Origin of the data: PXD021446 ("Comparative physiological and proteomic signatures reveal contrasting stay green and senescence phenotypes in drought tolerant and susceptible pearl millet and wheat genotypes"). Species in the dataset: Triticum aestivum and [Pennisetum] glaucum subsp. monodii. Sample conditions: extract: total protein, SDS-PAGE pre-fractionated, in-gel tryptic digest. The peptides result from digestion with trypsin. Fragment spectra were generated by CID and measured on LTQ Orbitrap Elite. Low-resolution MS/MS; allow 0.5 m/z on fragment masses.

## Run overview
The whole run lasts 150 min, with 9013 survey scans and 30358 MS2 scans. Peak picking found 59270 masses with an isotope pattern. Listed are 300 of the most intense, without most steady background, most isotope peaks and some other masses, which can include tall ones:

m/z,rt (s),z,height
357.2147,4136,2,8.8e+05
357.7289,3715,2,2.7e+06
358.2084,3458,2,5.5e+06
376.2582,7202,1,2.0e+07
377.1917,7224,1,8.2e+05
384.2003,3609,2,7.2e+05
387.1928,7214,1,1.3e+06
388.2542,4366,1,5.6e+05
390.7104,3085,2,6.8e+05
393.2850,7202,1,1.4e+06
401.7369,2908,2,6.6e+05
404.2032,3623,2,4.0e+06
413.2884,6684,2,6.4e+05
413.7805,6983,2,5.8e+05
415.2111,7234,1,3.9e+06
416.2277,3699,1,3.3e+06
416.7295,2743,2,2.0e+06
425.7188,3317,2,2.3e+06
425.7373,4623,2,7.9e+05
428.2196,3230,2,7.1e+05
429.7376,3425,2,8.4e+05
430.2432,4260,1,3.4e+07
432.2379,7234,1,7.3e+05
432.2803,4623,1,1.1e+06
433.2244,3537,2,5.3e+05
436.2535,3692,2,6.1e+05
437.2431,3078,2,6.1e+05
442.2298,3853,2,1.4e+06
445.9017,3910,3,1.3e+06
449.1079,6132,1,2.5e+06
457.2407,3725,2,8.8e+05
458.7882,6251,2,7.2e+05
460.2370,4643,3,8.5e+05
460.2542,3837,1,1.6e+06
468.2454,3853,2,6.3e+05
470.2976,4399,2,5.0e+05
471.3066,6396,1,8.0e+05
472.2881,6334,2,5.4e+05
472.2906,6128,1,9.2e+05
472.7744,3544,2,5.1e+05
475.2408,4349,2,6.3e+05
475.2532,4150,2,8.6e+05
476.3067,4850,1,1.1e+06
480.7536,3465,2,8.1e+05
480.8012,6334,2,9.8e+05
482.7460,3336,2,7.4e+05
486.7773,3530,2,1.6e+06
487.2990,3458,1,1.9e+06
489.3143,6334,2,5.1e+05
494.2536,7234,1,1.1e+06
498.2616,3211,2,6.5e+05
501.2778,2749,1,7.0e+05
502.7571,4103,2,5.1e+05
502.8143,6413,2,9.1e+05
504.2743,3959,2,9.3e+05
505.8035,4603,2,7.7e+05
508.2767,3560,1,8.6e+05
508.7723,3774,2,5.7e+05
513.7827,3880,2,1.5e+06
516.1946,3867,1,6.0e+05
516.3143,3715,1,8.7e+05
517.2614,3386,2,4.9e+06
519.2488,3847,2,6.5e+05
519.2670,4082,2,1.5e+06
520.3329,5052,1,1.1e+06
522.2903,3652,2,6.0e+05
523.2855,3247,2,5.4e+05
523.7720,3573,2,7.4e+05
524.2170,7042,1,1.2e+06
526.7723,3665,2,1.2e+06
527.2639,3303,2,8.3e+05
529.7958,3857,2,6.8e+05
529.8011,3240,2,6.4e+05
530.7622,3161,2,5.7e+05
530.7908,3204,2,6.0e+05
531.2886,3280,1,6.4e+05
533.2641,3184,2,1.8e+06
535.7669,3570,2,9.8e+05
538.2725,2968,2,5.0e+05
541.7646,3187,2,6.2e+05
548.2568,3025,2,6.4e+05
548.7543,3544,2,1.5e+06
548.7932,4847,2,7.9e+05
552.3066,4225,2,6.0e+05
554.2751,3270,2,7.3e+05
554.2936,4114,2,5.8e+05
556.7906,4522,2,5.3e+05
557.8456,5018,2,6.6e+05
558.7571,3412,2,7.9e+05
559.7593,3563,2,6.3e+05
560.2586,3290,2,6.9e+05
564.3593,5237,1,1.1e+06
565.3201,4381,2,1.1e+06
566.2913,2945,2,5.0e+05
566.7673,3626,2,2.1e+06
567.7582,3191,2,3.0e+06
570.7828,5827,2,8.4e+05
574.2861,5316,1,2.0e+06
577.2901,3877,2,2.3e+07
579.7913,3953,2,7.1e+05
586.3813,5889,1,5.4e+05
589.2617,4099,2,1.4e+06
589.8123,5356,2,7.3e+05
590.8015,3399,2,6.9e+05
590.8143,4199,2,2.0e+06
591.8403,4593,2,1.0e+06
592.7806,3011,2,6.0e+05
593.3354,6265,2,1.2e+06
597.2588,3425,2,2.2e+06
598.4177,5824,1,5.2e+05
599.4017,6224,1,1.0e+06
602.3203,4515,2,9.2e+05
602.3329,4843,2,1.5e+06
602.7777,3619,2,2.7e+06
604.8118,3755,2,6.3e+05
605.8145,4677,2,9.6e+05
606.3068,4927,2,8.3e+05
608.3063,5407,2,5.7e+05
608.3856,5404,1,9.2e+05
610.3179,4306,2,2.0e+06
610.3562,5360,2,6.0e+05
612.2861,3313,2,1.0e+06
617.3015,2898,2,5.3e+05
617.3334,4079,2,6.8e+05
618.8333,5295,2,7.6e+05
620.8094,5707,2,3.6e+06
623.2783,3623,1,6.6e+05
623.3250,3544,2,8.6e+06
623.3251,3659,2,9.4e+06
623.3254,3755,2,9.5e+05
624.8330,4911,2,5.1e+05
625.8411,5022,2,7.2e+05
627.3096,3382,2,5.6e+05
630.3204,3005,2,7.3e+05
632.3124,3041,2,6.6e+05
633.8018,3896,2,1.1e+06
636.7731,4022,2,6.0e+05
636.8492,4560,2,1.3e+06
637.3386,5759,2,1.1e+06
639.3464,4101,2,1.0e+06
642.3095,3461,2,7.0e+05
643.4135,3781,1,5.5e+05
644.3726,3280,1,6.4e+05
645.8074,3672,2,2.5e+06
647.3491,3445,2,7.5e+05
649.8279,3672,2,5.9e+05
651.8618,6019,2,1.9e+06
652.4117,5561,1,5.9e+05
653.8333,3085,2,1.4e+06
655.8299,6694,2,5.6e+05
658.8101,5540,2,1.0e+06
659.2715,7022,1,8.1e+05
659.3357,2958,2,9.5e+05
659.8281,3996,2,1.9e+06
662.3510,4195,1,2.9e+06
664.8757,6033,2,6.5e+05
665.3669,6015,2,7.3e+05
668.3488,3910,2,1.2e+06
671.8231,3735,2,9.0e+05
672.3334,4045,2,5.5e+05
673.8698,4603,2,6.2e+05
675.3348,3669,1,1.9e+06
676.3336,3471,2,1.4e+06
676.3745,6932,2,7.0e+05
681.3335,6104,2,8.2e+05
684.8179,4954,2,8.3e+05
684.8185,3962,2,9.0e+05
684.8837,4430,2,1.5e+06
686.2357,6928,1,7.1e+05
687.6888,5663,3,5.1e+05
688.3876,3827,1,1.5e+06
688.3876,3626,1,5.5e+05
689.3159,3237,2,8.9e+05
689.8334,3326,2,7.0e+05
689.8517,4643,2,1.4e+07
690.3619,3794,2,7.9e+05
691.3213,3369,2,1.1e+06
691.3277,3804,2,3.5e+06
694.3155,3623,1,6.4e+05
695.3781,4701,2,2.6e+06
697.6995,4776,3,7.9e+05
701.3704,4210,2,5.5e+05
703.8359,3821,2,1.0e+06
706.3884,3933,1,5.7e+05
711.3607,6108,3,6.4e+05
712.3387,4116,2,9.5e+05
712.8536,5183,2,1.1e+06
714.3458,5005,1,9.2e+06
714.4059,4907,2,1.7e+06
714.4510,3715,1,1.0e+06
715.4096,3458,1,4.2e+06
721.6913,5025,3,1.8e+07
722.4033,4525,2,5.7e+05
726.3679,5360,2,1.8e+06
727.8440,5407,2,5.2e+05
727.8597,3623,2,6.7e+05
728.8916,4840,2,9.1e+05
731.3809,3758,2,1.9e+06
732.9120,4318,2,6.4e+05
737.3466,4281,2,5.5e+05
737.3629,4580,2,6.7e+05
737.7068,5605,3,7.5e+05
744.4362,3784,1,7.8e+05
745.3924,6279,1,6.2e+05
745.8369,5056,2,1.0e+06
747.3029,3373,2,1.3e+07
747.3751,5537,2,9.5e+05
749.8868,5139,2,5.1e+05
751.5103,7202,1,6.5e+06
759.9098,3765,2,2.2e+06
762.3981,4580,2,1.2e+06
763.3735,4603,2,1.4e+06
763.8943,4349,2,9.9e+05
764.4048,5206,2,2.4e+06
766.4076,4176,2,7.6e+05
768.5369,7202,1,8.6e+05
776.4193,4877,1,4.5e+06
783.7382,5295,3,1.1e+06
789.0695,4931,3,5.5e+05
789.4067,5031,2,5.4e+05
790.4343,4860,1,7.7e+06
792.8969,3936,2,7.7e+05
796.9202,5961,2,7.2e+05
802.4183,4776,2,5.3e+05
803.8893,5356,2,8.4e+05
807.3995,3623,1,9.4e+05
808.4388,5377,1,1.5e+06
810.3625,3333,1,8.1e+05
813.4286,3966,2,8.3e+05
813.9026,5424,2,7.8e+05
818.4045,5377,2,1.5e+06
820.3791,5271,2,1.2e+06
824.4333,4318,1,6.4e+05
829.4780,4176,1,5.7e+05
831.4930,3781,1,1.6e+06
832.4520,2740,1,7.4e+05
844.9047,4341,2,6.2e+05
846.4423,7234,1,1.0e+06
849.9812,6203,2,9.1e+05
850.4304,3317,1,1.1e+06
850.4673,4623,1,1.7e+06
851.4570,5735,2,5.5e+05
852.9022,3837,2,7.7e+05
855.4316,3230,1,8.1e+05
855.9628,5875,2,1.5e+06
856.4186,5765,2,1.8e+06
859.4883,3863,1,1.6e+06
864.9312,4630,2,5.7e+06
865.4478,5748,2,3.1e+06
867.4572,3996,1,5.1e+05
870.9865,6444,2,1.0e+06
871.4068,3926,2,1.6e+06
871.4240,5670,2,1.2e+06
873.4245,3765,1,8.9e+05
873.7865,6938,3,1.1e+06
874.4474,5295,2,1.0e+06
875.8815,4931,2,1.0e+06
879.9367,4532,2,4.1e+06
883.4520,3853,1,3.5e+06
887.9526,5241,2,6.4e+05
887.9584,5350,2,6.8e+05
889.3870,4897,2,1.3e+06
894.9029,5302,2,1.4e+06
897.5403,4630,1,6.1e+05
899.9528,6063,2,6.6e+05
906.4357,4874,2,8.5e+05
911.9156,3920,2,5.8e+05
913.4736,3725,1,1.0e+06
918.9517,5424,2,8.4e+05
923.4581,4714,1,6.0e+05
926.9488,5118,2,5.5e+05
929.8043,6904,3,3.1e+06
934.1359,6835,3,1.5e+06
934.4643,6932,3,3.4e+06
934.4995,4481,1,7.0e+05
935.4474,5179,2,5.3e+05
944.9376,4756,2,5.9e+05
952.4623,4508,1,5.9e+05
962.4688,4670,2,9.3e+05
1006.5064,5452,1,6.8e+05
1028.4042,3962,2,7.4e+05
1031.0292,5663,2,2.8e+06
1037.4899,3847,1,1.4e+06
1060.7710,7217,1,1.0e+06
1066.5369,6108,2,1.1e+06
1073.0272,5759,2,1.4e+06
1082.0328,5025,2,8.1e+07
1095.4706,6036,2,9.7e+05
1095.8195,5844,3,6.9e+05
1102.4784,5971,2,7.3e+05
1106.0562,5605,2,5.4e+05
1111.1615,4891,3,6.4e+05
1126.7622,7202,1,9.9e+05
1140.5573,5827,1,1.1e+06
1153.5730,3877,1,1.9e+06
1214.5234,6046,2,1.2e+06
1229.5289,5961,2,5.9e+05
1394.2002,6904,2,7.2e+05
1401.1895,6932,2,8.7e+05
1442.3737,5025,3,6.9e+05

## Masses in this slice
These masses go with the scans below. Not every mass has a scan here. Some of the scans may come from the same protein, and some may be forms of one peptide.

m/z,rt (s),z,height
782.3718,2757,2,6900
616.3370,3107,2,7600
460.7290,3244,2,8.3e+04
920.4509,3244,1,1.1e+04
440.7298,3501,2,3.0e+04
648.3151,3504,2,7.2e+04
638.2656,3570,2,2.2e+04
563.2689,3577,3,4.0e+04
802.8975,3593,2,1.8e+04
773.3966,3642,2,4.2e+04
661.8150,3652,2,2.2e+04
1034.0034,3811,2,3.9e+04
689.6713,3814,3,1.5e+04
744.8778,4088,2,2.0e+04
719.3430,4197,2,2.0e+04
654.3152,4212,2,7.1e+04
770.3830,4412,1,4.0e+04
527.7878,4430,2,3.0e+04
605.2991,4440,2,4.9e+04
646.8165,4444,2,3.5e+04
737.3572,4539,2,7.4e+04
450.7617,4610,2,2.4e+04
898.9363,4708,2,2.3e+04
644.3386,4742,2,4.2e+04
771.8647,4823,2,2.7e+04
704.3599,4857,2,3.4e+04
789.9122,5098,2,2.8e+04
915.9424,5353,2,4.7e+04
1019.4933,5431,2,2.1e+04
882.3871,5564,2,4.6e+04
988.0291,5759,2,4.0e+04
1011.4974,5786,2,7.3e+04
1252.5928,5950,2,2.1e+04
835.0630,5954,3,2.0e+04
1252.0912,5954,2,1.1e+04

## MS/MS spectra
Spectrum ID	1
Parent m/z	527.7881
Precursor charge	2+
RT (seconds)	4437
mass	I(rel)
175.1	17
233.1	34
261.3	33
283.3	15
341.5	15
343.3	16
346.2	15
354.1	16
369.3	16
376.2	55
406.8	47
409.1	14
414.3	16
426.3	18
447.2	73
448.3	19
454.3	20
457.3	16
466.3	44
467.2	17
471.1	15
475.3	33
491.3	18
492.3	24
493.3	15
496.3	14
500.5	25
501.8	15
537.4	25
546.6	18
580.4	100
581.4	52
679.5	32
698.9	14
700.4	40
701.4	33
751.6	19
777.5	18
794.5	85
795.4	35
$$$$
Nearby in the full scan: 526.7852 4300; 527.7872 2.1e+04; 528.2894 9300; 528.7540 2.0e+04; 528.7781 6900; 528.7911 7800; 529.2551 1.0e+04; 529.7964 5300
Candidates:
1) LFDVAYK(carb)R: highly likely, 90%
Peak assignments:
- y1, 175.1
- a2, 233.1
- b2, 261.3
- y2, 346.2
- b3, 376.2
- b4-H2O, 457.3
- b4, 475.3
- y3-H2O, 491.3
- y3-NH3, 492.3
- y4, 580.4
- y5, 679.5
- y6, 794.5
- y6 13C, 795.4

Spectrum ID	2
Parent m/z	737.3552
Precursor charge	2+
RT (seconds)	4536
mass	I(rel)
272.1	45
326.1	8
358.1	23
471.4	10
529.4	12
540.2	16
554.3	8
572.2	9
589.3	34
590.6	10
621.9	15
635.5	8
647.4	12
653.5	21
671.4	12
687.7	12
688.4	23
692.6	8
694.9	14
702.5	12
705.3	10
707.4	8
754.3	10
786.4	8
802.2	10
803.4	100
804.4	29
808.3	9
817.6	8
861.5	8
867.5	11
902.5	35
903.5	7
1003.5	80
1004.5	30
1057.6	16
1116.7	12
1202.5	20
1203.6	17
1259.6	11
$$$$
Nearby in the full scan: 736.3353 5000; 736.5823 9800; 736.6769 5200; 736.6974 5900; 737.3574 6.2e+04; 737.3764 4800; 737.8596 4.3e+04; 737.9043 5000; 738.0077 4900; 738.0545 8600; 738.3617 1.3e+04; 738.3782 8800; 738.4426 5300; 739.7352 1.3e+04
Candidates:
1) LDEITVDVDSDPR: almost certain, 99%
Peak assignments:
- y2, 272.1
- b3, 358.1
- b4, 471.4
- b5-H2O, 554.3
- y5-NH3 or b5, 572.2
- y5, 589.3
- b6-H2O, 653.5
- b6, 671.4
- y6, 688.4
- b7 or y7-NH3, 786.4
- y7, 803.4
- y7 13C, 804.4
- b8-H2O, 867.5
- y8, 902.5
- y8 13C, 903.5
- y9, 1003.5
- y9 13C, 1004.5
- y10, 1116.7
- b11, 1202.5
- b11 13C, 1203.6

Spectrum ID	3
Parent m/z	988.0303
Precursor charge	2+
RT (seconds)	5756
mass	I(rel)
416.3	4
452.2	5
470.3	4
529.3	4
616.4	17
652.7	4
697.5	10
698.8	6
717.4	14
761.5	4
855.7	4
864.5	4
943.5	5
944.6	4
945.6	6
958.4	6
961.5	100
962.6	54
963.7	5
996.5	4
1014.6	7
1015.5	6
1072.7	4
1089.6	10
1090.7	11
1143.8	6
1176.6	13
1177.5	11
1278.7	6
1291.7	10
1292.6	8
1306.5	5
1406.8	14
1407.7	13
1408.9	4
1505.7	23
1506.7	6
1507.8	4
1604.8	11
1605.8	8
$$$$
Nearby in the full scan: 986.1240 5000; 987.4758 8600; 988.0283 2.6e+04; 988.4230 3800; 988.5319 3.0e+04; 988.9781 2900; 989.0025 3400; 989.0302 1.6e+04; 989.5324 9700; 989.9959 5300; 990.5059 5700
Candidates:
1) SIGIVVDDSQPFTSIQLR: almost certain, 99%
Peak assignments:
- y3, 416.3
- b5-H2O, 452.2
- b5, 470.3
- y4, 529.3
- y5, 616.4
- y6, 717.4
- y7, 864.5
- y8-H2O, 943.5
- y8, 961.5
- y8 13C, 962.6
- b10-H2O, 996.5
- b10, 1014.6
- y9-NH3, 1072.7
- y9, 1089.6
- y10, 1176.6
- y10 13C, 1177.5
- y11, 1291.7
- y11 13C, 1292.6
- y12, 1406.8
- y12 13C, 1407.7
- y13, 1505.7
- y13 13C, 1506.7
- y14, 1604.8
- y14 13C, 1605.8

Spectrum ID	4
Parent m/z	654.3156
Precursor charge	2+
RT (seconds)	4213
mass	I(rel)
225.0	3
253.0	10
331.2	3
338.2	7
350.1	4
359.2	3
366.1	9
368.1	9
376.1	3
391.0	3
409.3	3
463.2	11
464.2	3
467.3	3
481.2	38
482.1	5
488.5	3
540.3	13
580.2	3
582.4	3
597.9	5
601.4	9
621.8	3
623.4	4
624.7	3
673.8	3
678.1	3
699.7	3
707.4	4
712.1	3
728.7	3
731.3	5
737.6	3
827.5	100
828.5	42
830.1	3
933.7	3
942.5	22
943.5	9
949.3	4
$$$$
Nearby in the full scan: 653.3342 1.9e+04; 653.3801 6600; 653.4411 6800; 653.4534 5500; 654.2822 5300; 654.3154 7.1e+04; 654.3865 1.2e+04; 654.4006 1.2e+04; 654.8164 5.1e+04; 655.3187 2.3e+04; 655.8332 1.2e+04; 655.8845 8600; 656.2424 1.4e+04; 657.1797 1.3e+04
Candidates:
1) (ac)-ADHDPELEAIR: almost certain, 99%
Peak assignments:
- a3, 338.2
- y3, 359.2
- b3, 366.1
- b4-H2O, 463.2
- b4-H2O 13C, 464.2
- b4, 481.2
- b4 13C, 482.1
- y9++, 540.3
- y10++, 597.9
- y5, 601.4
- b6, 707.4
- y7, 827.5
- y7 13C, 828.5
- y8, 942.5
- y8 13C, 943.5
- b8, 949.3

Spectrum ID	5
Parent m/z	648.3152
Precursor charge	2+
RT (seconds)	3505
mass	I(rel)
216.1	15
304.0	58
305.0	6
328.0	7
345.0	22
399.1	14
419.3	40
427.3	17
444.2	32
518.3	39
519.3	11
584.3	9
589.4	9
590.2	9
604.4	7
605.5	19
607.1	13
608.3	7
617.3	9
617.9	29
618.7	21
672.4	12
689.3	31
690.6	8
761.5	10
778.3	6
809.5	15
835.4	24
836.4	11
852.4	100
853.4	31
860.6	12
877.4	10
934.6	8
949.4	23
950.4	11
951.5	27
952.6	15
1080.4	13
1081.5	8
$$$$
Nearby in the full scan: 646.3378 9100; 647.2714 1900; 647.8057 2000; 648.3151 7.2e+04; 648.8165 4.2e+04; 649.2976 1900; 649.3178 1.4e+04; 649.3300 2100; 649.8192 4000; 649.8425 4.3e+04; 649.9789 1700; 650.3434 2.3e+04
Candidates:
1) TNEVYK(carb)VDER: highly likely, 90%
Peak assignments:
- b2, 216.1
- y2, 304.0
- b3-NH3, 328.0
- b3, 345.0
- y3, 419.3
- b4-NH3, 427.3
- b4, 444.2
- y4, 518.3
- y4 13C, 519.3
- b5, 607.1
- y5-NH3, 672.4
- y5, 689.3
- b6, 778.3
- y6-NH3, 835.4
- y6-NH3 13C, 836.4
- y6, 852.4
- y6 13C, 853.4
- b7, 877.4
- y7-NH3, 934.6
- y7, 951.5
- y7 13C, 952.6
- y8, 1080.4
- y8 13C, 1081.5

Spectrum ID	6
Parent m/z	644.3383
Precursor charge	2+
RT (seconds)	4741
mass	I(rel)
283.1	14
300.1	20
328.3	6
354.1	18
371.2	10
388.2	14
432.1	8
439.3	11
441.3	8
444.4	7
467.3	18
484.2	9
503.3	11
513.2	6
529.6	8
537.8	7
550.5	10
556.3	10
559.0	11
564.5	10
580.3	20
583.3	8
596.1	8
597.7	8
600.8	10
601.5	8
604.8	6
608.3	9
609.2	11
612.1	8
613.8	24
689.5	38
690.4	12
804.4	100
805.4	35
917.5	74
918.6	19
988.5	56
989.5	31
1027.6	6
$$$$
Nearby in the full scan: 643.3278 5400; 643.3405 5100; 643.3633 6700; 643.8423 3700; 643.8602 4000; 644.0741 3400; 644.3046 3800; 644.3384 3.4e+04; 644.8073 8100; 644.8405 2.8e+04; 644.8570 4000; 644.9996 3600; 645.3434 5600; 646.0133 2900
Candidates:
1) AGK(carb)AIDWDGLAK: highly likely, 90%
Peak assignments:
- b3-NH3, 283.1
- b3, 300.1
- b4-NH3, 354.1
- b4, 371.2
- y4, 388.2
- b5-NH3, 467.3
- b5, 484.2
- y5, 503.3
- y10++, 580.3
- y6, 689.5
- y6 13C, 690.4
- y7, 804.4
- y7 13C, 805.4
- y8, 917.5
- y8 13C, 918.6
- y9, 988.5
- y9 13C, 989.5

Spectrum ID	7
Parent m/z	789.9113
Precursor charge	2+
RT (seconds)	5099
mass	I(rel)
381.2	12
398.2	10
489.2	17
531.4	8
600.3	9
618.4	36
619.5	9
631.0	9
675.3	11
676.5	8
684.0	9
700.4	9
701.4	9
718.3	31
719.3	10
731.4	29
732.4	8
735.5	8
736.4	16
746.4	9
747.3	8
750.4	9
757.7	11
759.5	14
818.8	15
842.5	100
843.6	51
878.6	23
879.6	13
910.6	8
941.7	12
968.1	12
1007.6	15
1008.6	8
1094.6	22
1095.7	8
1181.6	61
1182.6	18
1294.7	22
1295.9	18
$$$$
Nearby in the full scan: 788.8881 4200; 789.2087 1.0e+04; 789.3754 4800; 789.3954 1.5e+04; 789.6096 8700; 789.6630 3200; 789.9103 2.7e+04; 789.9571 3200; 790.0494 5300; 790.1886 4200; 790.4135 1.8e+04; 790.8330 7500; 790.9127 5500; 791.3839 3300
Candidates:
1) K(carb)LISSEFIEAADGR: more likely than not, 70%
2) (carb)-KLISSEFIEAADGR: less likely, 20%
The site of the modification is ambiguous.
Peak assignments (first sequence):
- b3-NH3, 381.2
- b3, 398.2
- y5, 489.2
- y6-H2O, 600.3
- y6, 618.4
- y6 13C, 619.5
- y7, 731.4
- y7 13C, 732.4
- y8, 878.6
- y8 13C, 879.6
- y9, 1007.6
- y9 13C, 1008.6
- y10, 1094.6
- y10 13C, 1095.7
- y11, 1181.6
- y11 13C, 1182.6
- y12, 1294.7

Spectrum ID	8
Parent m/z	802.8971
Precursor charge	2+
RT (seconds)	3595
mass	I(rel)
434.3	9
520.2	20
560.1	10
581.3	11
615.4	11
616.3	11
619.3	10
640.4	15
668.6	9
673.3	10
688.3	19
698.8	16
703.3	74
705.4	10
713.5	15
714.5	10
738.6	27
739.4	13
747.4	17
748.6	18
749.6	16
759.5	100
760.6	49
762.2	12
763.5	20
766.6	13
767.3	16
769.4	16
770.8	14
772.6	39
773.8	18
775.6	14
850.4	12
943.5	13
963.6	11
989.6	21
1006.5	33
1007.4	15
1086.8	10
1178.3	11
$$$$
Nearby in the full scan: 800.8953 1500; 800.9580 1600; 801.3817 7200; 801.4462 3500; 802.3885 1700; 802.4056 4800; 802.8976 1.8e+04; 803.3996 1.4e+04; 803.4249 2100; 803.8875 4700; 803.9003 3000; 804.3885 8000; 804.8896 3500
Candidates: unassigned

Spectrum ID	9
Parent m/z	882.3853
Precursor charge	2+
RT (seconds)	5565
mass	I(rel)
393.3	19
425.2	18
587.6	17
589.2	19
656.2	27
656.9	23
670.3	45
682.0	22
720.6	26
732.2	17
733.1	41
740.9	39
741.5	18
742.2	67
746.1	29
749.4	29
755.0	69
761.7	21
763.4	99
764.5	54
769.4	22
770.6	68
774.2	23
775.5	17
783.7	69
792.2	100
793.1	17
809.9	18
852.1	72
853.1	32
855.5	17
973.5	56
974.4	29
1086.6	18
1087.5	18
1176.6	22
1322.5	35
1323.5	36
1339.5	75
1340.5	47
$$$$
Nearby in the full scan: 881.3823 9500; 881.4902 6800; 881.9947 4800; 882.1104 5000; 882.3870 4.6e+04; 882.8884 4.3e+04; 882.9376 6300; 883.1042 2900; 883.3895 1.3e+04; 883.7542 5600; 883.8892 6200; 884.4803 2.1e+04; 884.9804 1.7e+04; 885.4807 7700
Candidates:
1) K(carb)FDDEIRNDYWGY: highly likely, 85%
2) something else: less likely, 15%
Peak assignments:
- y3, 425.2
- y10-H2O++, 656.9
- b10++, 670.3
- b12++, 792.2
- y7, 973.5
- y7 13C, 974.4
- y8, 1086.6
- b9, 1176.6
- b10, 1339.5
- b10 13C, 1340.5

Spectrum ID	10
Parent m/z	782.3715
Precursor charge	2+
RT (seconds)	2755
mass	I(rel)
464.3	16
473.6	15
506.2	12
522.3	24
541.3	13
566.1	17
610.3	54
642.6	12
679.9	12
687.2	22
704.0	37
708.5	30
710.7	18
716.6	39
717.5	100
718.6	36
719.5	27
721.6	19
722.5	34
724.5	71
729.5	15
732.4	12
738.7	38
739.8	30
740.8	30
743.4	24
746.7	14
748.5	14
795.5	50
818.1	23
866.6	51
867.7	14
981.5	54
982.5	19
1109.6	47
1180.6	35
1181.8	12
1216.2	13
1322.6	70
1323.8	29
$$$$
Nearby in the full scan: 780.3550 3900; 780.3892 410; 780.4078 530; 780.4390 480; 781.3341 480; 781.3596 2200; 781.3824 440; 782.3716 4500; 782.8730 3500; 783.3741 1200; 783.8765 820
Candidates:
1) LQAAAQDAANSSSSSR: almost certain, 99%
Peak assignments:
- y5-NH3, 506.2
- y6, 610.3
- y7, 724.5
- y8, 795.5
- y9, 866.6
- y9 13C, 867.7
- y10, 981.5
- y10 13C, 982.5
- y11, 1109.6
- y12, 1180.6
- y12 13C, 1181.8
- y14, 1322.6
- y14 13C, 1323.8

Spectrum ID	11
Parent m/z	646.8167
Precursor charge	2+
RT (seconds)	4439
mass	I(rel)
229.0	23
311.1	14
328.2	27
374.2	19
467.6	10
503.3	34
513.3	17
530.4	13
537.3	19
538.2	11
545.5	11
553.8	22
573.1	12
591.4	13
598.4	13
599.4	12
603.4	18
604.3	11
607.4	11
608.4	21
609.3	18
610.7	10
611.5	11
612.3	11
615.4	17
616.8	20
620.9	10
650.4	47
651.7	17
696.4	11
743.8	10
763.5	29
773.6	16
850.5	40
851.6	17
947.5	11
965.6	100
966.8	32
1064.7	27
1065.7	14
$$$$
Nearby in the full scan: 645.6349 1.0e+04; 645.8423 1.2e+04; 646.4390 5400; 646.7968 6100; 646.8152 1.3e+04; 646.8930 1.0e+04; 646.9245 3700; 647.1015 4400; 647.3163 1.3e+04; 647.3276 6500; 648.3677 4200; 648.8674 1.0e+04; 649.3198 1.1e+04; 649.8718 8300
Candidates:
1) NNVDSIFEQAR: almost certain, 99%
Peak assignments:
- b2, 229.0
- b3-NH3, 311.1
- b3, 328.2
- y3, 374.2
- y4, 503.3
- b5-NH3, 513.3
- b5, 530.4
- y5, 650.4
- y6, 763.5
- y7, 850.5
- y7 13C, 851.6
- y8-H2O, 947.5
- y8, 965.6
- y8 13C, 966.8
- y9, 1064.7
- y9 13C, 1065.7

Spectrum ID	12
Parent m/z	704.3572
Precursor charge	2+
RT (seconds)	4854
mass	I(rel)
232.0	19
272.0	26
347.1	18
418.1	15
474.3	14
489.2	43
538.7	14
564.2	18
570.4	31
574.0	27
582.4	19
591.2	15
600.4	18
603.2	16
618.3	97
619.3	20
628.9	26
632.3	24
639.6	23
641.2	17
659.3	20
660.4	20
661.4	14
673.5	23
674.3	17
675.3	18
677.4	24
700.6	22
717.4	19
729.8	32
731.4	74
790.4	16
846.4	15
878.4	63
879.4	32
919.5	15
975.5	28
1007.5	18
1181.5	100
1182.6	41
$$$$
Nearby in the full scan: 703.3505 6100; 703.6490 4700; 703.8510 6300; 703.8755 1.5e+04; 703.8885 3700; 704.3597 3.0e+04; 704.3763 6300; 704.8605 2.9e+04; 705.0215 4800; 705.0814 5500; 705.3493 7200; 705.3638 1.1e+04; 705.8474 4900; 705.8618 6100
Candidates:
1) LISSEFIEAADGR: almost certain, 99%
Peak assignments:
- y3, 347.1
- y4, 418.1
- y5, 489.2
- y11-H2O++, 582.4
- y11++, 591.2
- y6, 618.3
- y6 13C, 619.3
- b6-H2O, 659.3
- b6, 677.4
- y7, 731.4
- b7, 790.4
- y8, 878.4
- y8 13C, 879.4
- b8, 919.5
- y9, 1007.5
- y11, 1181.5
- y11 13C, 1182.6

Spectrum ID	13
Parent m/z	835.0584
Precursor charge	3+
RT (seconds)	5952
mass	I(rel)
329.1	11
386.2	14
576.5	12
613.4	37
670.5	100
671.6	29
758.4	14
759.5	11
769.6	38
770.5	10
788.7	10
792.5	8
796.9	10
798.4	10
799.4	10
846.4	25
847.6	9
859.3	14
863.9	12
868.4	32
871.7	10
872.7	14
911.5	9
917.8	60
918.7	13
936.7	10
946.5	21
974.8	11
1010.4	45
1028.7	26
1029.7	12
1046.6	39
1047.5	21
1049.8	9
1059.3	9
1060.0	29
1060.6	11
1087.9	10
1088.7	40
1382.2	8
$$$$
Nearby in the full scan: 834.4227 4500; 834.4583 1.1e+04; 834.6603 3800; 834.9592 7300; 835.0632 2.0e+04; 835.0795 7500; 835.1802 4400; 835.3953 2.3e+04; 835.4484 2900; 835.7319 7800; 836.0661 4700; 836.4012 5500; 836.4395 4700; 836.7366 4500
Candidates:
1) (ac)-AYVDHAFSITDEDDLVGGAVGGPR: highly likely, 90%
Peak assignments:
- y3, 329.1
- y4, 386.2
- y7, 613.4
- y8, 670.5
- y8 13C, 671.6
- y9, 769.6
- y9 13C, 770.5
- b7, 846.4
- b7 13C, 847.6
- b16++, 917.8
- b18++, 974.8
- b19++, 1010.4
- b9, 1046.6
- b9 13C, 1047.5
- b21++, 1087.9

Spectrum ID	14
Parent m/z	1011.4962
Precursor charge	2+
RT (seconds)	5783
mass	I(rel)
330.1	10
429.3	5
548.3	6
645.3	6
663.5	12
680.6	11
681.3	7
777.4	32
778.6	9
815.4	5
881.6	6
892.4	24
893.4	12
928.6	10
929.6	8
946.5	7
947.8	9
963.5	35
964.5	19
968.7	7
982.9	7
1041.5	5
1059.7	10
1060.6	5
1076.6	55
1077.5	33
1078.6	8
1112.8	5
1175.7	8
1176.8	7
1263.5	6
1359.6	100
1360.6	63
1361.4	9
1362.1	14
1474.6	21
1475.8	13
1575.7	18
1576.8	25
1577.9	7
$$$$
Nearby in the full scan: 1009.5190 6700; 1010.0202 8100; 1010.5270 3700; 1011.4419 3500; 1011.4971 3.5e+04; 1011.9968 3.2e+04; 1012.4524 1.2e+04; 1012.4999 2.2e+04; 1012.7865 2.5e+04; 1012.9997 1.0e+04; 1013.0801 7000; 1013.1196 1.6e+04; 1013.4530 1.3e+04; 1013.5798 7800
Candidates:
1) FLSVTDPSVLADGGDMEIR: almost certain, 99%
Peak assignments:
- b3-H2O, 330.1
- b4-H2O, 429.3
- y5 or b6, 663.5
- y13++, 680.6
- y7, 777.4
- y7 13C, 778.6
- y17++, 881.6
- y8, 892.4
- y8 13C, 893.4
- b9-H2O, 928.6
- y9, 963.5
- y9 13C, 964.5
- b10-H2O, 1041.5
- b10, 1059.7
- b10 13C, 1060.6
- y10, 1076.6
- y10 13C, 1077.5
- b11-H2O, 1112.8
- y11, 1175.7
- y11 13C, 1176.8
- y13, 1359.6
- y13 13C, 1360.6
- y14 or b15, 1474.6
- y15, 1575.7

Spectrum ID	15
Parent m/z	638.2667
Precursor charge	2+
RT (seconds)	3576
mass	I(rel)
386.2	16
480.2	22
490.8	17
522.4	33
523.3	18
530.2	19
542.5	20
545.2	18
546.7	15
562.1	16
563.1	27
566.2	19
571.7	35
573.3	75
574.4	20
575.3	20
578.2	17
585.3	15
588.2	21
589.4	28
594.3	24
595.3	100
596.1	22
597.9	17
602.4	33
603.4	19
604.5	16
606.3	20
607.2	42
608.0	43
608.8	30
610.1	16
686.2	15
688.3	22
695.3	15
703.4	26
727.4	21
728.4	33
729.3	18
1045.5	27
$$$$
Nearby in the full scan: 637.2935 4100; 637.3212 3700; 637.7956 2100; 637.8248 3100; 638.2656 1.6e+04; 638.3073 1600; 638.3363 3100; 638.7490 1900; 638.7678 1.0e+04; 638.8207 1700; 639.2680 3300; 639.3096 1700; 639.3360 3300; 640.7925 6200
Candidates:
1) TENENDPWRD: about even, 55%
2) something else: about even, 45%
Peak assignments:
- b9++, 571.7
- y4, 573.3
- y4 13C, 574.4
- b5, 588.2
- b6-NH3, 686.2
- y5, 688.3
- b6, 703.4
- y8, 1045.5

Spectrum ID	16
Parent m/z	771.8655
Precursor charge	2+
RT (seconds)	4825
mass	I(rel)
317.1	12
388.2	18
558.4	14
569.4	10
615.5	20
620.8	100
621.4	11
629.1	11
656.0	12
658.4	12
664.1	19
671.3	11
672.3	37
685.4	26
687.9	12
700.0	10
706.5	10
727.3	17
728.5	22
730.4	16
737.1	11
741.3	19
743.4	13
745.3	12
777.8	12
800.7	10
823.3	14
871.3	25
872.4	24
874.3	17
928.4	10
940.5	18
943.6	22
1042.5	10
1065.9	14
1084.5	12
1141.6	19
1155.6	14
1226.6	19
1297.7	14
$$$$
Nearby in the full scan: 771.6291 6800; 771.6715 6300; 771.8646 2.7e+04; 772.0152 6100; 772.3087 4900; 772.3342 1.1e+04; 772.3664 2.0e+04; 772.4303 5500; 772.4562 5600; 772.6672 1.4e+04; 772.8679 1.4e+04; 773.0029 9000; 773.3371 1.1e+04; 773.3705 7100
Candidates:
1) (ac)-MEPAEAEAGGGIAAAR: almost certain, 99%
Peak assignments:
- y3, 317.1
- y4, 388.2
- y6, 558.4
- y7, 615.5
- y14++, 620.8
- b6, 671.3
- y8, 672.3
- y15++, 685.4
- y9, 743.4
- b8, 871.3
- b9, 928.4
- y11, 943.6
- b11, 1042.5
- b12, 1155.6
- b13, 1226.6
- b14, 1297.7

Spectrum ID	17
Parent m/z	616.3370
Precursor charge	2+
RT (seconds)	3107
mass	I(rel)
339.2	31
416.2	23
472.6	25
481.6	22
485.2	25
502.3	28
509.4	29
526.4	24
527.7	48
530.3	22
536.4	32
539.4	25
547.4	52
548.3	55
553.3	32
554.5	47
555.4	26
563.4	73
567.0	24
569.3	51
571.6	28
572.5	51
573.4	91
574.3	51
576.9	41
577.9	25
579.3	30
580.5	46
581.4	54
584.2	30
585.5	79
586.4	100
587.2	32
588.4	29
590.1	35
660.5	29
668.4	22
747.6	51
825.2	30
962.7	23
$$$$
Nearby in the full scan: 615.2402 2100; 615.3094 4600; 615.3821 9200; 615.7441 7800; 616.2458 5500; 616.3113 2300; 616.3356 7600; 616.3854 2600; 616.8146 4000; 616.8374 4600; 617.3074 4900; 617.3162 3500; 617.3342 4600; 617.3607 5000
Candidates:
1) EVQQSLSK(carb)AAK: more likely than not, 80%
2) EVQQSLSKAAK(carb): less likely, 10%
3) something else: less likely, 10%
The site of the modification is ambiguous.
Peak assignments (first sequence):
- b3-H2O, 339.2
- b8++, 472.6
- b4, 485.2
- y9++, 502.3
- y5-NH3, 530.3
- y5, 547.4
- b5, 572.5
- y6, 660.5
- b6-NH3, 668.4
- y7, 747.6

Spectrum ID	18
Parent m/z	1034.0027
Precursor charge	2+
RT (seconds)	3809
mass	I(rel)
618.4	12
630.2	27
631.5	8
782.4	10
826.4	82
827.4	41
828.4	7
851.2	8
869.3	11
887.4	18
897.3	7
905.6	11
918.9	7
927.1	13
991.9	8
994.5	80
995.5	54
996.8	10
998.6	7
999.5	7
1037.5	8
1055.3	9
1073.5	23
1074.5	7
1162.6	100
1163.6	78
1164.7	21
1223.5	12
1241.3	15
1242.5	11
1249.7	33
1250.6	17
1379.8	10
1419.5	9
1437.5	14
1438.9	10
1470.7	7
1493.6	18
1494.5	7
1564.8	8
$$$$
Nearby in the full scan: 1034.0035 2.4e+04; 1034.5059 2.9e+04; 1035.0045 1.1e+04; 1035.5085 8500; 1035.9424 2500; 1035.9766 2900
Candidates:
1) TLGGSSADESPAPAPVTQEPR: highly likely, 90%
Peak assignments:
- y5, 630.2
- y7, 826.4
- y7 13C, 827.4
- b10-H2O, 887.4
- y8, 897.3
- b10, 905.6
- y19++, 927.1
- y9, 994.5
- y9 13C, 995.5
- b12-H2O, 1055.3
- b12, 1073.5
- b12 13C, 1074.5
- y11, 1162.6
- y11 13C, 1163.6
- b14-H2O, 1223.5
- b14, 1241.3
- b14 13C, 1242.5
- y12, 1249.7
- y12 13C, 1250.6
- b16-H2O, 1419.5
- b16, 1437.5
- y14, 1493.6
- y14 13C, 1494.5
- y15, 1564.8

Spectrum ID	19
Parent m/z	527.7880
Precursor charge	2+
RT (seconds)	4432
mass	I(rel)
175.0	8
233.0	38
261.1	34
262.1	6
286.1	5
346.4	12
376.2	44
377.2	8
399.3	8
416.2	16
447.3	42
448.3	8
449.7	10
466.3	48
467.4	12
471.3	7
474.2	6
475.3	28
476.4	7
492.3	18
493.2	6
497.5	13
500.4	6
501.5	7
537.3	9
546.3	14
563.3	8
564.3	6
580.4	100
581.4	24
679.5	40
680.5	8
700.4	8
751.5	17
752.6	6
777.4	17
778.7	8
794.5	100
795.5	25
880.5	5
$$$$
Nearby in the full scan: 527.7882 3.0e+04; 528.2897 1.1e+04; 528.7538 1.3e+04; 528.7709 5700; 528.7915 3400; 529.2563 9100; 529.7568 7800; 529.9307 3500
Same precursor as scan 1 and at about the same time. The peaks in common include scan 1's b2, b3, b4, y1, y2, y4, y5 and y6.
Candidates:
1) LFDVAYK(carb)R: highly likely, 85%
2) something else: less likely, 15%
Peak assignments:
- y1, 175.0
- a2, 233.0
- b2, 261.1
- y2, 346.4
- b3, 376.2
- b3 13C, 377.2
- y7++, 471.3
- b4, 475.3
- b4 13C, 476.4
- y3-NH3, 492.3
- y3-NH3 13C, 493.2
- b5, 546.3
- y4-NH3, 563.3
- y4, 580.4
- y4 13C, 581.4
- y5, 679.5
- y5 13C, 680.5
- y6-NH3, 777.4
- y6, 794.5
- y6 13C, 795.5
- b7, 880.5

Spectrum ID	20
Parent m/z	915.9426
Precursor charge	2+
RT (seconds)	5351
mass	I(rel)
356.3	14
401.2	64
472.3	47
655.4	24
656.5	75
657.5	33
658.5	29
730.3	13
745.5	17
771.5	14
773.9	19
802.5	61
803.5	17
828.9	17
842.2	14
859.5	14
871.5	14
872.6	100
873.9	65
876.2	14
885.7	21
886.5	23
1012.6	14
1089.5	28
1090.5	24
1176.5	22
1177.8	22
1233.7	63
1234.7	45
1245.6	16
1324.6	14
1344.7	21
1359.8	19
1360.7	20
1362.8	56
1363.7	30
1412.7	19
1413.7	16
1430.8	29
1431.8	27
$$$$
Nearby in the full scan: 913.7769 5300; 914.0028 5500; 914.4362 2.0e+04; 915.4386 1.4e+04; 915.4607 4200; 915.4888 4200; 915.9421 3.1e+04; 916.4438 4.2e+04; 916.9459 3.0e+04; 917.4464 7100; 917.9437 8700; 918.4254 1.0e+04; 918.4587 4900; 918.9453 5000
Candidates:
1) NLGAIEGSWTGSWAPER: almost certain, 99%
Peak assignments:
- b4, 356.3
- y3, 401.2
- y4, 472.3
- b7, 655.4
- y6, 745.5
- y14++, 773.9
- y7, 802.5
- y7 13C, 803.5
- y8-NH3, 886.5
- b10-NH3, 1012.6
- y9, 1089.5
- y9 13C, 1090.5
- y10, 1176.5
- y11, 1233.7
- y11 13C, 1234.7
- y12-H2O, 1344.7
- b13, 1359.8
- b13 13C, 1360.7
- y12, 1362.8
- y12 13C, 1363.7
- b14-H2O, 1412.7
- b14, 1430.8
- b14 13C, 1431.8

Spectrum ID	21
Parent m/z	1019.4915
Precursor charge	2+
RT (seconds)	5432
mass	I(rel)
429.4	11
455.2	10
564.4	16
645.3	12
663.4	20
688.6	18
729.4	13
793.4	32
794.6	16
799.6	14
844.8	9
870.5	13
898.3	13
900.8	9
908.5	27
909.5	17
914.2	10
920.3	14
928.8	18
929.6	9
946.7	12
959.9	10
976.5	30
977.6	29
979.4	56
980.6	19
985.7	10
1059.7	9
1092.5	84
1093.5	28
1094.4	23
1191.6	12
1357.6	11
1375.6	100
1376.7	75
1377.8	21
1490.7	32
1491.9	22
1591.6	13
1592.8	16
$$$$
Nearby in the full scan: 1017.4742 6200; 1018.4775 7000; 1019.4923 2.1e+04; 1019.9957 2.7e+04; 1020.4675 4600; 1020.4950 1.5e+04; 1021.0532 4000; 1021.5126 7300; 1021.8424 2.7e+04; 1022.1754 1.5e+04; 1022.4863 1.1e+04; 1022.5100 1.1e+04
Compared with scan 14, the neutral mass is about 15.99 Da heavier. The peaks in common include scan 14's b10. Moved by the same mass: that scan's y7 to 793.4, y8 to 908.5, y9 to 979.4, y10 to 1092.5, y11 to 1191.6.
Candidates:
1) FLSVTDPSVLADGGDM(ox)EIR: almost certain, 99%
Peak assignments:
- b4-H2O, 429.4
- y4, 564.4
- b6-H2O, 645.3
- b6, 663.4
- y13++, 688.6
- y7, 793.4
- y7 13C, 794.6
- y8, 908.5
- y8 13C, 909.5
- b9, 946.7
- y9, 979.4
- y9 13C, 980.6
- b10, 1059.7
- y10, 1092.5
- y10 13C, 1093.5
- y11, 1191.6
- y13-H2O, 1357.6
- y13, 1375.6
- y13 13C, 1376.7
- y14, 1490.7
- y14 13C, 1491.9
- y15, 1591.6

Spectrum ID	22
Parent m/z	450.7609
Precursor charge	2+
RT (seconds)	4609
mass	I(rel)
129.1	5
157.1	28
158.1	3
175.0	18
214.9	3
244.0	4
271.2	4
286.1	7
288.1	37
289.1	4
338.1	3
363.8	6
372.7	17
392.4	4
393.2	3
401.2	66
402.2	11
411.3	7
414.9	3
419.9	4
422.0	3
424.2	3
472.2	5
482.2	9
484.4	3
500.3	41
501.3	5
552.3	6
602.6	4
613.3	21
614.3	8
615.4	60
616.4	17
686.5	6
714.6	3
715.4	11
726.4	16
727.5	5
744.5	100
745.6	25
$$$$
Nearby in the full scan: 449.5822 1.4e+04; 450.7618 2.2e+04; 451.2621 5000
Candidates:
1) GVEDVLLR: almost certain, 99%
Peak assignments:
- a2, 129.1
- b2, 157.1
- y1, 175.0
- y2-NH3, 271.2
- b3, 286.1
- y2, 288.1
- y6++, 372.7
- y3, 401.2
- y3 13C, 402.2
- b5-H2O, 482.2
- y4, 500.3
- y4 13C, 501.3
- b6, 613.3
- b6 13C, 614.3
- y5, 615.4
- y5 13C, 616.4
- b7, 726.4
- b7 13C, 727.5
- y6, 744.5
- y6 13C, 745.6

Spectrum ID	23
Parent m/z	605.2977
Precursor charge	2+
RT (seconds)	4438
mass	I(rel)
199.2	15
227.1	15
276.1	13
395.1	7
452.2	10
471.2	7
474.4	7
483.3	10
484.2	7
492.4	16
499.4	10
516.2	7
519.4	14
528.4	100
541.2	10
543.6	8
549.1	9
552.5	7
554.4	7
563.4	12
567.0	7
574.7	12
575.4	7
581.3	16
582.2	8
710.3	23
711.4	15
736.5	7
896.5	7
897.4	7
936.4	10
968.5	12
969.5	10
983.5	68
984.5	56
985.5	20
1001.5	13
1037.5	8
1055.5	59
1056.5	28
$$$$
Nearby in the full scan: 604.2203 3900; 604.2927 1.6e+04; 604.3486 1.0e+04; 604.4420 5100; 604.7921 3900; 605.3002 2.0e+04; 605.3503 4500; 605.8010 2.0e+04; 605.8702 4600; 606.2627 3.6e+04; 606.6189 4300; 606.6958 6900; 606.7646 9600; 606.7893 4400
Candidates:
1) LISWEEGGYR: almost certain, 99%
Peak assignments:
- a2, 199.2
- b2, 227.1
- y3, 395.1
- y4, 452.2
- b4-NH3 or y8-H2O++, 483.3
- y8++, 492.4
- y5, 581.3
- y5 13C, 582.2
- y6, 710.3
- y7, 896.5
- y8, 983.5

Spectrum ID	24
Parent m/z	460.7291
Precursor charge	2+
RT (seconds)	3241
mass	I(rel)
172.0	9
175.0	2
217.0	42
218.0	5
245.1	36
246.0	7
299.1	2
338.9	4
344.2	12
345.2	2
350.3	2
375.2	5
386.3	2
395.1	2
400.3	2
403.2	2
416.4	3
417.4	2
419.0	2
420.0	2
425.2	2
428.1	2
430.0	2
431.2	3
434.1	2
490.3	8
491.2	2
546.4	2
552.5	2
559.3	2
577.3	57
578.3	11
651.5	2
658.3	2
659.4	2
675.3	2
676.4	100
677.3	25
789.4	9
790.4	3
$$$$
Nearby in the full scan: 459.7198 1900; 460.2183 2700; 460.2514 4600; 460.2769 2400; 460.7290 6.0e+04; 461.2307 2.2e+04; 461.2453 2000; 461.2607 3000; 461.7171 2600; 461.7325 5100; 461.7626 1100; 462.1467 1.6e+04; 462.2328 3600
Candidates:
1) MLVSDEAR: almost certain, 99%
Peak assignments:
- y1, 175.0
- a2, 217.0
- b2, 245.1
- y6++, 338.9
- b3, 344.2
- y3, 375.2
- b4, 431.2
- y4, 490.3
- y4 13C, 491.2
- y5, 577.3
- y5 13C, 578.3
- b6, 675.3
- y6, 676.4
- y6 13C, 677.3
- y7, 789.4
- y7 13C, 790.4

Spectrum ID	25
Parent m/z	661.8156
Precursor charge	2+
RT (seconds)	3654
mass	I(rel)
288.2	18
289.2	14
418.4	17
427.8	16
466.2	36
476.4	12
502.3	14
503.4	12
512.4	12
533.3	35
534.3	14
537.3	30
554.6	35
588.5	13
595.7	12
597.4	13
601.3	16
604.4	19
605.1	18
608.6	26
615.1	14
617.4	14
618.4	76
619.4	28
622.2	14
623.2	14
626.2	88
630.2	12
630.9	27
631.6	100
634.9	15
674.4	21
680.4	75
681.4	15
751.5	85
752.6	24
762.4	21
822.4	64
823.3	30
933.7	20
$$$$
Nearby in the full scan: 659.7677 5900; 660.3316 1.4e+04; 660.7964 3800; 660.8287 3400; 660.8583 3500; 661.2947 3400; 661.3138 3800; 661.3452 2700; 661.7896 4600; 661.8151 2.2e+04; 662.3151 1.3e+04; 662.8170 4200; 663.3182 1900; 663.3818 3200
Candidates:
1) EAEK(carb)AAFDAAEK: about even, 55%
2) (carb)-EAEKAAFDAAEK: less likely, 5%
3) something else: about even, 40%
The site of the modification is ambiguous.
Peak assignments (first sequence):
- y4, 418.4
- y5, 533.3
- y5 13C, 534.3
- y11++, 597.4
- y6, 680.4
- y6 13C, 681.4
- y7, 751.5
- y7 13C, 752.6
- y8, 822.4
- y8 13C, 823.3

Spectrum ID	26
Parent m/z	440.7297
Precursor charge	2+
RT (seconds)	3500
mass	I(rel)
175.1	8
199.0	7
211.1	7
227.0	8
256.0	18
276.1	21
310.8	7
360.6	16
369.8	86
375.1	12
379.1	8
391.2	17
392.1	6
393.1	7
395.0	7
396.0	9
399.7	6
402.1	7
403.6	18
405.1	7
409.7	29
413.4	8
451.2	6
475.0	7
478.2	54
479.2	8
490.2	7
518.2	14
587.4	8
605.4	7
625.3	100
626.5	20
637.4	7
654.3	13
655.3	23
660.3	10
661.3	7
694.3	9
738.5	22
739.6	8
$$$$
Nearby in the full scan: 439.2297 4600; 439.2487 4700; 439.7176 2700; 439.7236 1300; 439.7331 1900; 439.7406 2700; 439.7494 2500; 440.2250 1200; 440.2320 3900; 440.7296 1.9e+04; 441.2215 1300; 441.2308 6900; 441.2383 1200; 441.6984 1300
Candidates:
1) AAIFSDTR: almost certain, 99%
Peak assignments:
- y1, 175.1
- y2, 276.1
- y6++, 369.8
- y3, 391.2
- y3 13C, 392.1
- y4, 478.2
- y4 13C, 479.2
- b5, 490.2
- b6-H2O, 587.4
- b6, 605.4
- y5, 625.3
- y5 13C, 626.5
- y6, 738.5
- y6 13C, 739.6

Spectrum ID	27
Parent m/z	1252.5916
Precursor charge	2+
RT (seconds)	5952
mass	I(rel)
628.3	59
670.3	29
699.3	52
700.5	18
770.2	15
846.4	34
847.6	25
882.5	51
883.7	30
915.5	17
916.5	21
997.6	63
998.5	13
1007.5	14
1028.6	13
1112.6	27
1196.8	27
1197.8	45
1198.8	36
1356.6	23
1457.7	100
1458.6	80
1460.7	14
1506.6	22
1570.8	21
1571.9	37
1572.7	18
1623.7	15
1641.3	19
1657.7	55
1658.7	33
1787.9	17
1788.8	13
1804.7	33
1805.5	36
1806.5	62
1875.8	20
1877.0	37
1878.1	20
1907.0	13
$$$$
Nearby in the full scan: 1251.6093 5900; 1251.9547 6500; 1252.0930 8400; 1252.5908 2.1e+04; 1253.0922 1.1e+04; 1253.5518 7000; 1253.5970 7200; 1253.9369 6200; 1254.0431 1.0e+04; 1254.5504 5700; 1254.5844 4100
Candidates:
1) (carb)-AYVDHAFSITDEDDLVGGAVGGPR: less likely, 35%
2) something else: more likely than not, 65%
Peak assignments:
- y8, 670.3
- y10, 882.5
- y10 13C, 883.7
- b8-H2O, 916.5
- y11, 997.6
- y11 13C, 998.5
- y12, 1112.6
- y14, 1356.6
- y15, 1457.7
- y15 13C, 1458.6
- y16, 1570.8
- y17, 1657.7
- y17 13C, 1658.7
- y18-NH3, 1787.9
- y18-NH3 13C, 1788.8
- y18, 1804.7
- y18 13C, 1805.5
- y19, 1875.8

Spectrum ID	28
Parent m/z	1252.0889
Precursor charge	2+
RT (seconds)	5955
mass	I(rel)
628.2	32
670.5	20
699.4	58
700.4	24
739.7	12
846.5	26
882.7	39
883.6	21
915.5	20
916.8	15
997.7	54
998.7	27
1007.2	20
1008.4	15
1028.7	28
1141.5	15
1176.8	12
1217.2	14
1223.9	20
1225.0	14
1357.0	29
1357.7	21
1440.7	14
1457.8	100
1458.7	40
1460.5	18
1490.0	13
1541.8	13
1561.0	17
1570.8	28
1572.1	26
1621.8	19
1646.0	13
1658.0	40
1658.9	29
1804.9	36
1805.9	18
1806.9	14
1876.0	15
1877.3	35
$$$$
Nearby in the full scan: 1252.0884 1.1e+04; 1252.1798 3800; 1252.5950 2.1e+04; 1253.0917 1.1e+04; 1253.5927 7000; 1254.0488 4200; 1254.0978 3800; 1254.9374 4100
Candidates:
1) (ac)-AYVDHAFSITDEDDLVGGAVGGPR: highly likely, 90%
Peak assignments:
- b5, 628.2
- y8, 670.5
- b6, 699.4
- b6 13C, 700.4
- b7, 846.5
- y10, 882.7
- y10 13C, 883.6
- b8-H2O, 915.5
- y11, 997.7
- y11 13C, 998.7
- y20++, 1007.2
- b9-H2O, 1028.7
- y14, 1357.0
- y15-NH3, 1440.7
- y15, 1457.8
- y15 13C, 1458.7
- y16, 1570.8
- b14, 1621.8
- y17, 1658.0
- y17 13C, 1658.9
- y18, 1804.9
- y18 13C, 1805.9
- y19, 1876.0

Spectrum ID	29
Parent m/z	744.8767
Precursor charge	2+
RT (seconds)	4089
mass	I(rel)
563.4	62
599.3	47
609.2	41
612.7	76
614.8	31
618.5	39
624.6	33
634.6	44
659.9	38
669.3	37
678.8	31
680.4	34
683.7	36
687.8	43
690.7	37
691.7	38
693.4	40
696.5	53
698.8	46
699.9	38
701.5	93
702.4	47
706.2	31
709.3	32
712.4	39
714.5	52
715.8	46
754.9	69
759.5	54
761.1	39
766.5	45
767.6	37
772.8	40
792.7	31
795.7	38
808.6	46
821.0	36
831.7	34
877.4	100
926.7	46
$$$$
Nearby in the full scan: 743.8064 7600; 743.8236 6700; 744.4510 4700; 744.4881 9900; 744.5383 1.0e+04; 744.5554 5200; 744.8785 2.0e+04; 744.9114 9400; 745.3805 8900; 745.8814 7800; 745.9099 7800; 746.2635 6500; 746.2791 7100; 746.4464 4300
Candidates:
1) AVQVDVGGEAGLAM(ox)R: highly likely, 90%
Peak assignments:
- y5, 563.4
- b6, 612.7
- y6, 634.6
- y9, 877.4
- b10, 926.7

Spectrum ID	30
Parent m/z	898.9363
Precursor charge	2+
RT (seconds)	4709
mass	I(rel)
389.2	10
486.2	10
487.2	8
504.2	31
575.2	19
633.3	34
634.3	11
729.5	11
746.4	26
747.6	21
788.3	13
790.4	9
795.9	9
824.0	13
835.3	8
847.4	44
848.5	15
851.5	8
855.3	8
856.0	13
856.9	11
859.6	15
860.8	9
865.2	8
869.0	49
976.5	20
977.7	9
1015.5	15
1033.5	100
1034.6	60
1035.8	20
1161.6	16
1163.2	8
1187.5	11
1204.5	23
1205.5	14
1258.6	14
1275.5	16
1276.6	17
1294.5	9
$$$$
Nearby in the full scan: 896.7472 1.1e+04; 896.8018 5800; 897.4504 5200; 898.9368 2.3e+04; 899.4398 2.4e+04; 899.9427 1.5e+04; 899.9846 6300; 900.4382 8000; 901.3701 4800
Candidates:
1) EFSSAAK(carb)GETLEDTIR: highly likely, 90%
Peak assignments:
- y3, 389.2
- y4-H2O, 486.2
- y4, 504.2
- b6-H2O, 575.2
- y5, 633.3
- y5 13C, 634.3
- y6, 746.4
- y7, 847.4
- y7 13C, 848.5
- y8, 976.5
- y9-H2O, 1015.5
- y9, 1033.5
- y9 13C, 1034.6
- y10-NH3, 1187.5
- y10, 1204.5
- y10 13C, 1205.5
- y11-NH3, 1258.6
- y11 or b12-H2O, 1275.5
- b12-NH3, 1276.6

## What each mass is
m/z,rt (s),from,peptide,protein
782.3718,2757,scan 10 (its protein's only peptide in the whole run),LQAAAQDAANSSSSSR,Uncharacterized protein (A0A3B6GN24) (rests on one peptide)
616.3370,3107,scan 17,EVQQSLSK(carb)AAK (site uncertain),4-coumarate--CoA ligase (A0A3B6MRH3)
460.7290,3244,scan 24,MLVSDEAR,"ATP synthase subunit d, mitochondrial (A0A9R1EUU0)"
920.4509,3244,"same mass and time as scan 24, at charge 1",MLVSDEAR,"ATP synthase subunit d, mitochondrial (A0A9R1EUU0)"
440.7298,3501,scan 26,AAIFSDTR,4-coumarate--CoA ligase (A0A3B6MRH3)
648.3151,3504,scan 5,TNEVYK(carb)VDER,4-coumarate--CoA ligase (A0A3B6MRH3)
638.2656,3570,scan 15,TENENDPWRD (uncertain),"Histidine kinase/HSP90-like ATPase domain-containing protein (A0A9R1HX63), if the peptide is right"
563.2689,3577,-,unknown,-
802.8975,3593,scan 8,unknown,-
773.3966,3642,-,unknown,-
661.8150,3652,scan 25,EAEK(carb)AAFDAAEK (uncertain),"Calreticulin (A0A9R1J9A2), if the peptide is right"
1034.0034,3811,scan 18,TLGGSSADESPAPAPVTQEPR,UBX domain-containing protein (A0A9R1EUV2)
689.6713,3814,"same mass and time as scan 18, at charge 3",TLGGSSADESPAPAPVTQEPR,UBX domain-containing protein (A0A9R1EUV2)
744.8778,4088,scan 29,AVQVDVGGEAGLAM(ox)R,4-coumarate--CoA ligase (A0A3B6MRH3)
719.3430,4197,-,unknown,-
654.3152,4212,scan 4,(ac)-ADHDPELEAIR,Uncharacterized protein (A0A9R1ISK5)
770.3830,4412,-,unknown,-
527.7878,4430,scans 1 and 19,LFDVAYK(carb)R,4-coumarate--CoA ligase (A0A3B6MRH3)
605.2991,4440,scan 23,LISWEEGGYR,4-coumarate--CoA ligase (A0A3B6MRH3)
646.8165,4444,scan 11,NNVDSIFEQAR,UBX domain-containing protein (A0A9R1EUV2)
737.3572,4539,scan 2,LDEITVDVDSDPR,aspartate carbamoyltransferase (A0A3B6MNE9)
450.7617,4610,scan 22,GVEDVLLR,Uncharacterized protein (A0A9R1ISK5)
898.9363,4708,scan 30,EFSSAAK(carb)GETLEDTIR,aspartate carbamoyltransferase (A0A3B6MNE9)
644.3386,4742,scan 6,AGK(carb)AIDWDGLAK,"ATP synthase subunit d, mitochondrial (A0A9R1EUU0)"
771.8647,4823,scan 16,(ac)-MEPAEAEAGGGIAAAR,Leucine carboxyl methyltransferase 1 homolog (A0A3B6I0G7)
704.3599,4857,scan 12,LISSEFIEAADGR,4-coumarate--CoA ligase (A0A3B6MRH3)
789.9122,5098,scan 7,K(carb)LISSEFIEAADGR (site uncertain),4-coumarate--CoA ligase (A0A3B6MRH3)
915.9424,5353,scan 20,NLGAIEGSWTGSWAPER,4-coumarate--CoA ligase (A0A3B6MRH3)
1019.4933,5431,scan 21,FLSVTDPSVLADGGDM(ox)EIR,Histidine kinase/HSP90-like ATPase domain-containing protein (A0A9R1HX63)
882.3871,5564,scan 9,K(carb)FDDEIRNDYWGY,"ATP synthase subunit d, mitochondrial (A0A9R1EUU0)"
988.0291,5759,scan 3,SIGIVVDDSQPFTSIQLR,UBX domain-containing protein (A0A9R1EUV2)
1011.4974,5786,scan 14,FLSVTDPSVLADGGDMEIR,Histidine kinase/HSP90-like ATPase domain-containing protein (A0A9R1HX63)
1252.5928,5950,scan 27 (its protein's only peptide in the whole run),(carb)-AYVDHAFSITDEDDLVGGAVGGPR (only a guess),"Uncharacterized protein (W5GEJ5), if the peptide is right (rests on one peptide)"
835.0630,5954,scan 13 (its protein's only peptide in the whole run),(ac)-AYVDHAFSITDEDDLVGGAVGGPR,Uncharacterized protein (W5GEJ5) (rests on one peptide)
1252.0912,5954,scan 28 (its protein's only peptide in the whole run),(ac)-AYVDHAFSITDEDDLVGGAVGGPR,Uncharacterized protein (W5GEJ5) (rests on one peptide)

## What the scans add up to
- Scans 1, 5, 7, 12, 17, 19, 20, 23, 26 and 29: 9 peptides of 4-coumarate--CoA ligase (A0A3B6MRH3, Triticum aestivum). These scans cover residues 61-75, 114-127, 167-174, 411-435, 517-526, 555-564 and 667-677 of its 728 residues.
- Scans 2 and 30: 2 peptides of aspartate carbamoyltransferase (LOC123120027, A0A3B6MNE9, Triticum aestivum). These scans cover residues 159-174 and 352-364 of its 389 residues.
- Scans 3, 11 and 18: 3 peptides of UBX domain-containing protein (CAMPLR22A2D_LOCUS3293, A0A9R1EUV2, Triticum aestivum). These scans cover residues 68-78, 202-222 and 227-244 of its 311 residues.
- Scans 4 and 22: 2 peptides of Uncharacterized protein (CFC21_008592, A0A9R1ISK5, Triticum aestivum). These scans cover residues 2-12 and 78-85 of its 131 residues.
- Scans 6, 9 and 24: 3 peptides of ATP synthase subunit d, mitochondrial (CAMPLR22A2D_LOCUS2925, A0A9R1EUU0, Triticum aestivum). These scans cover residues 14-33 and 155-167 of its 167 residues.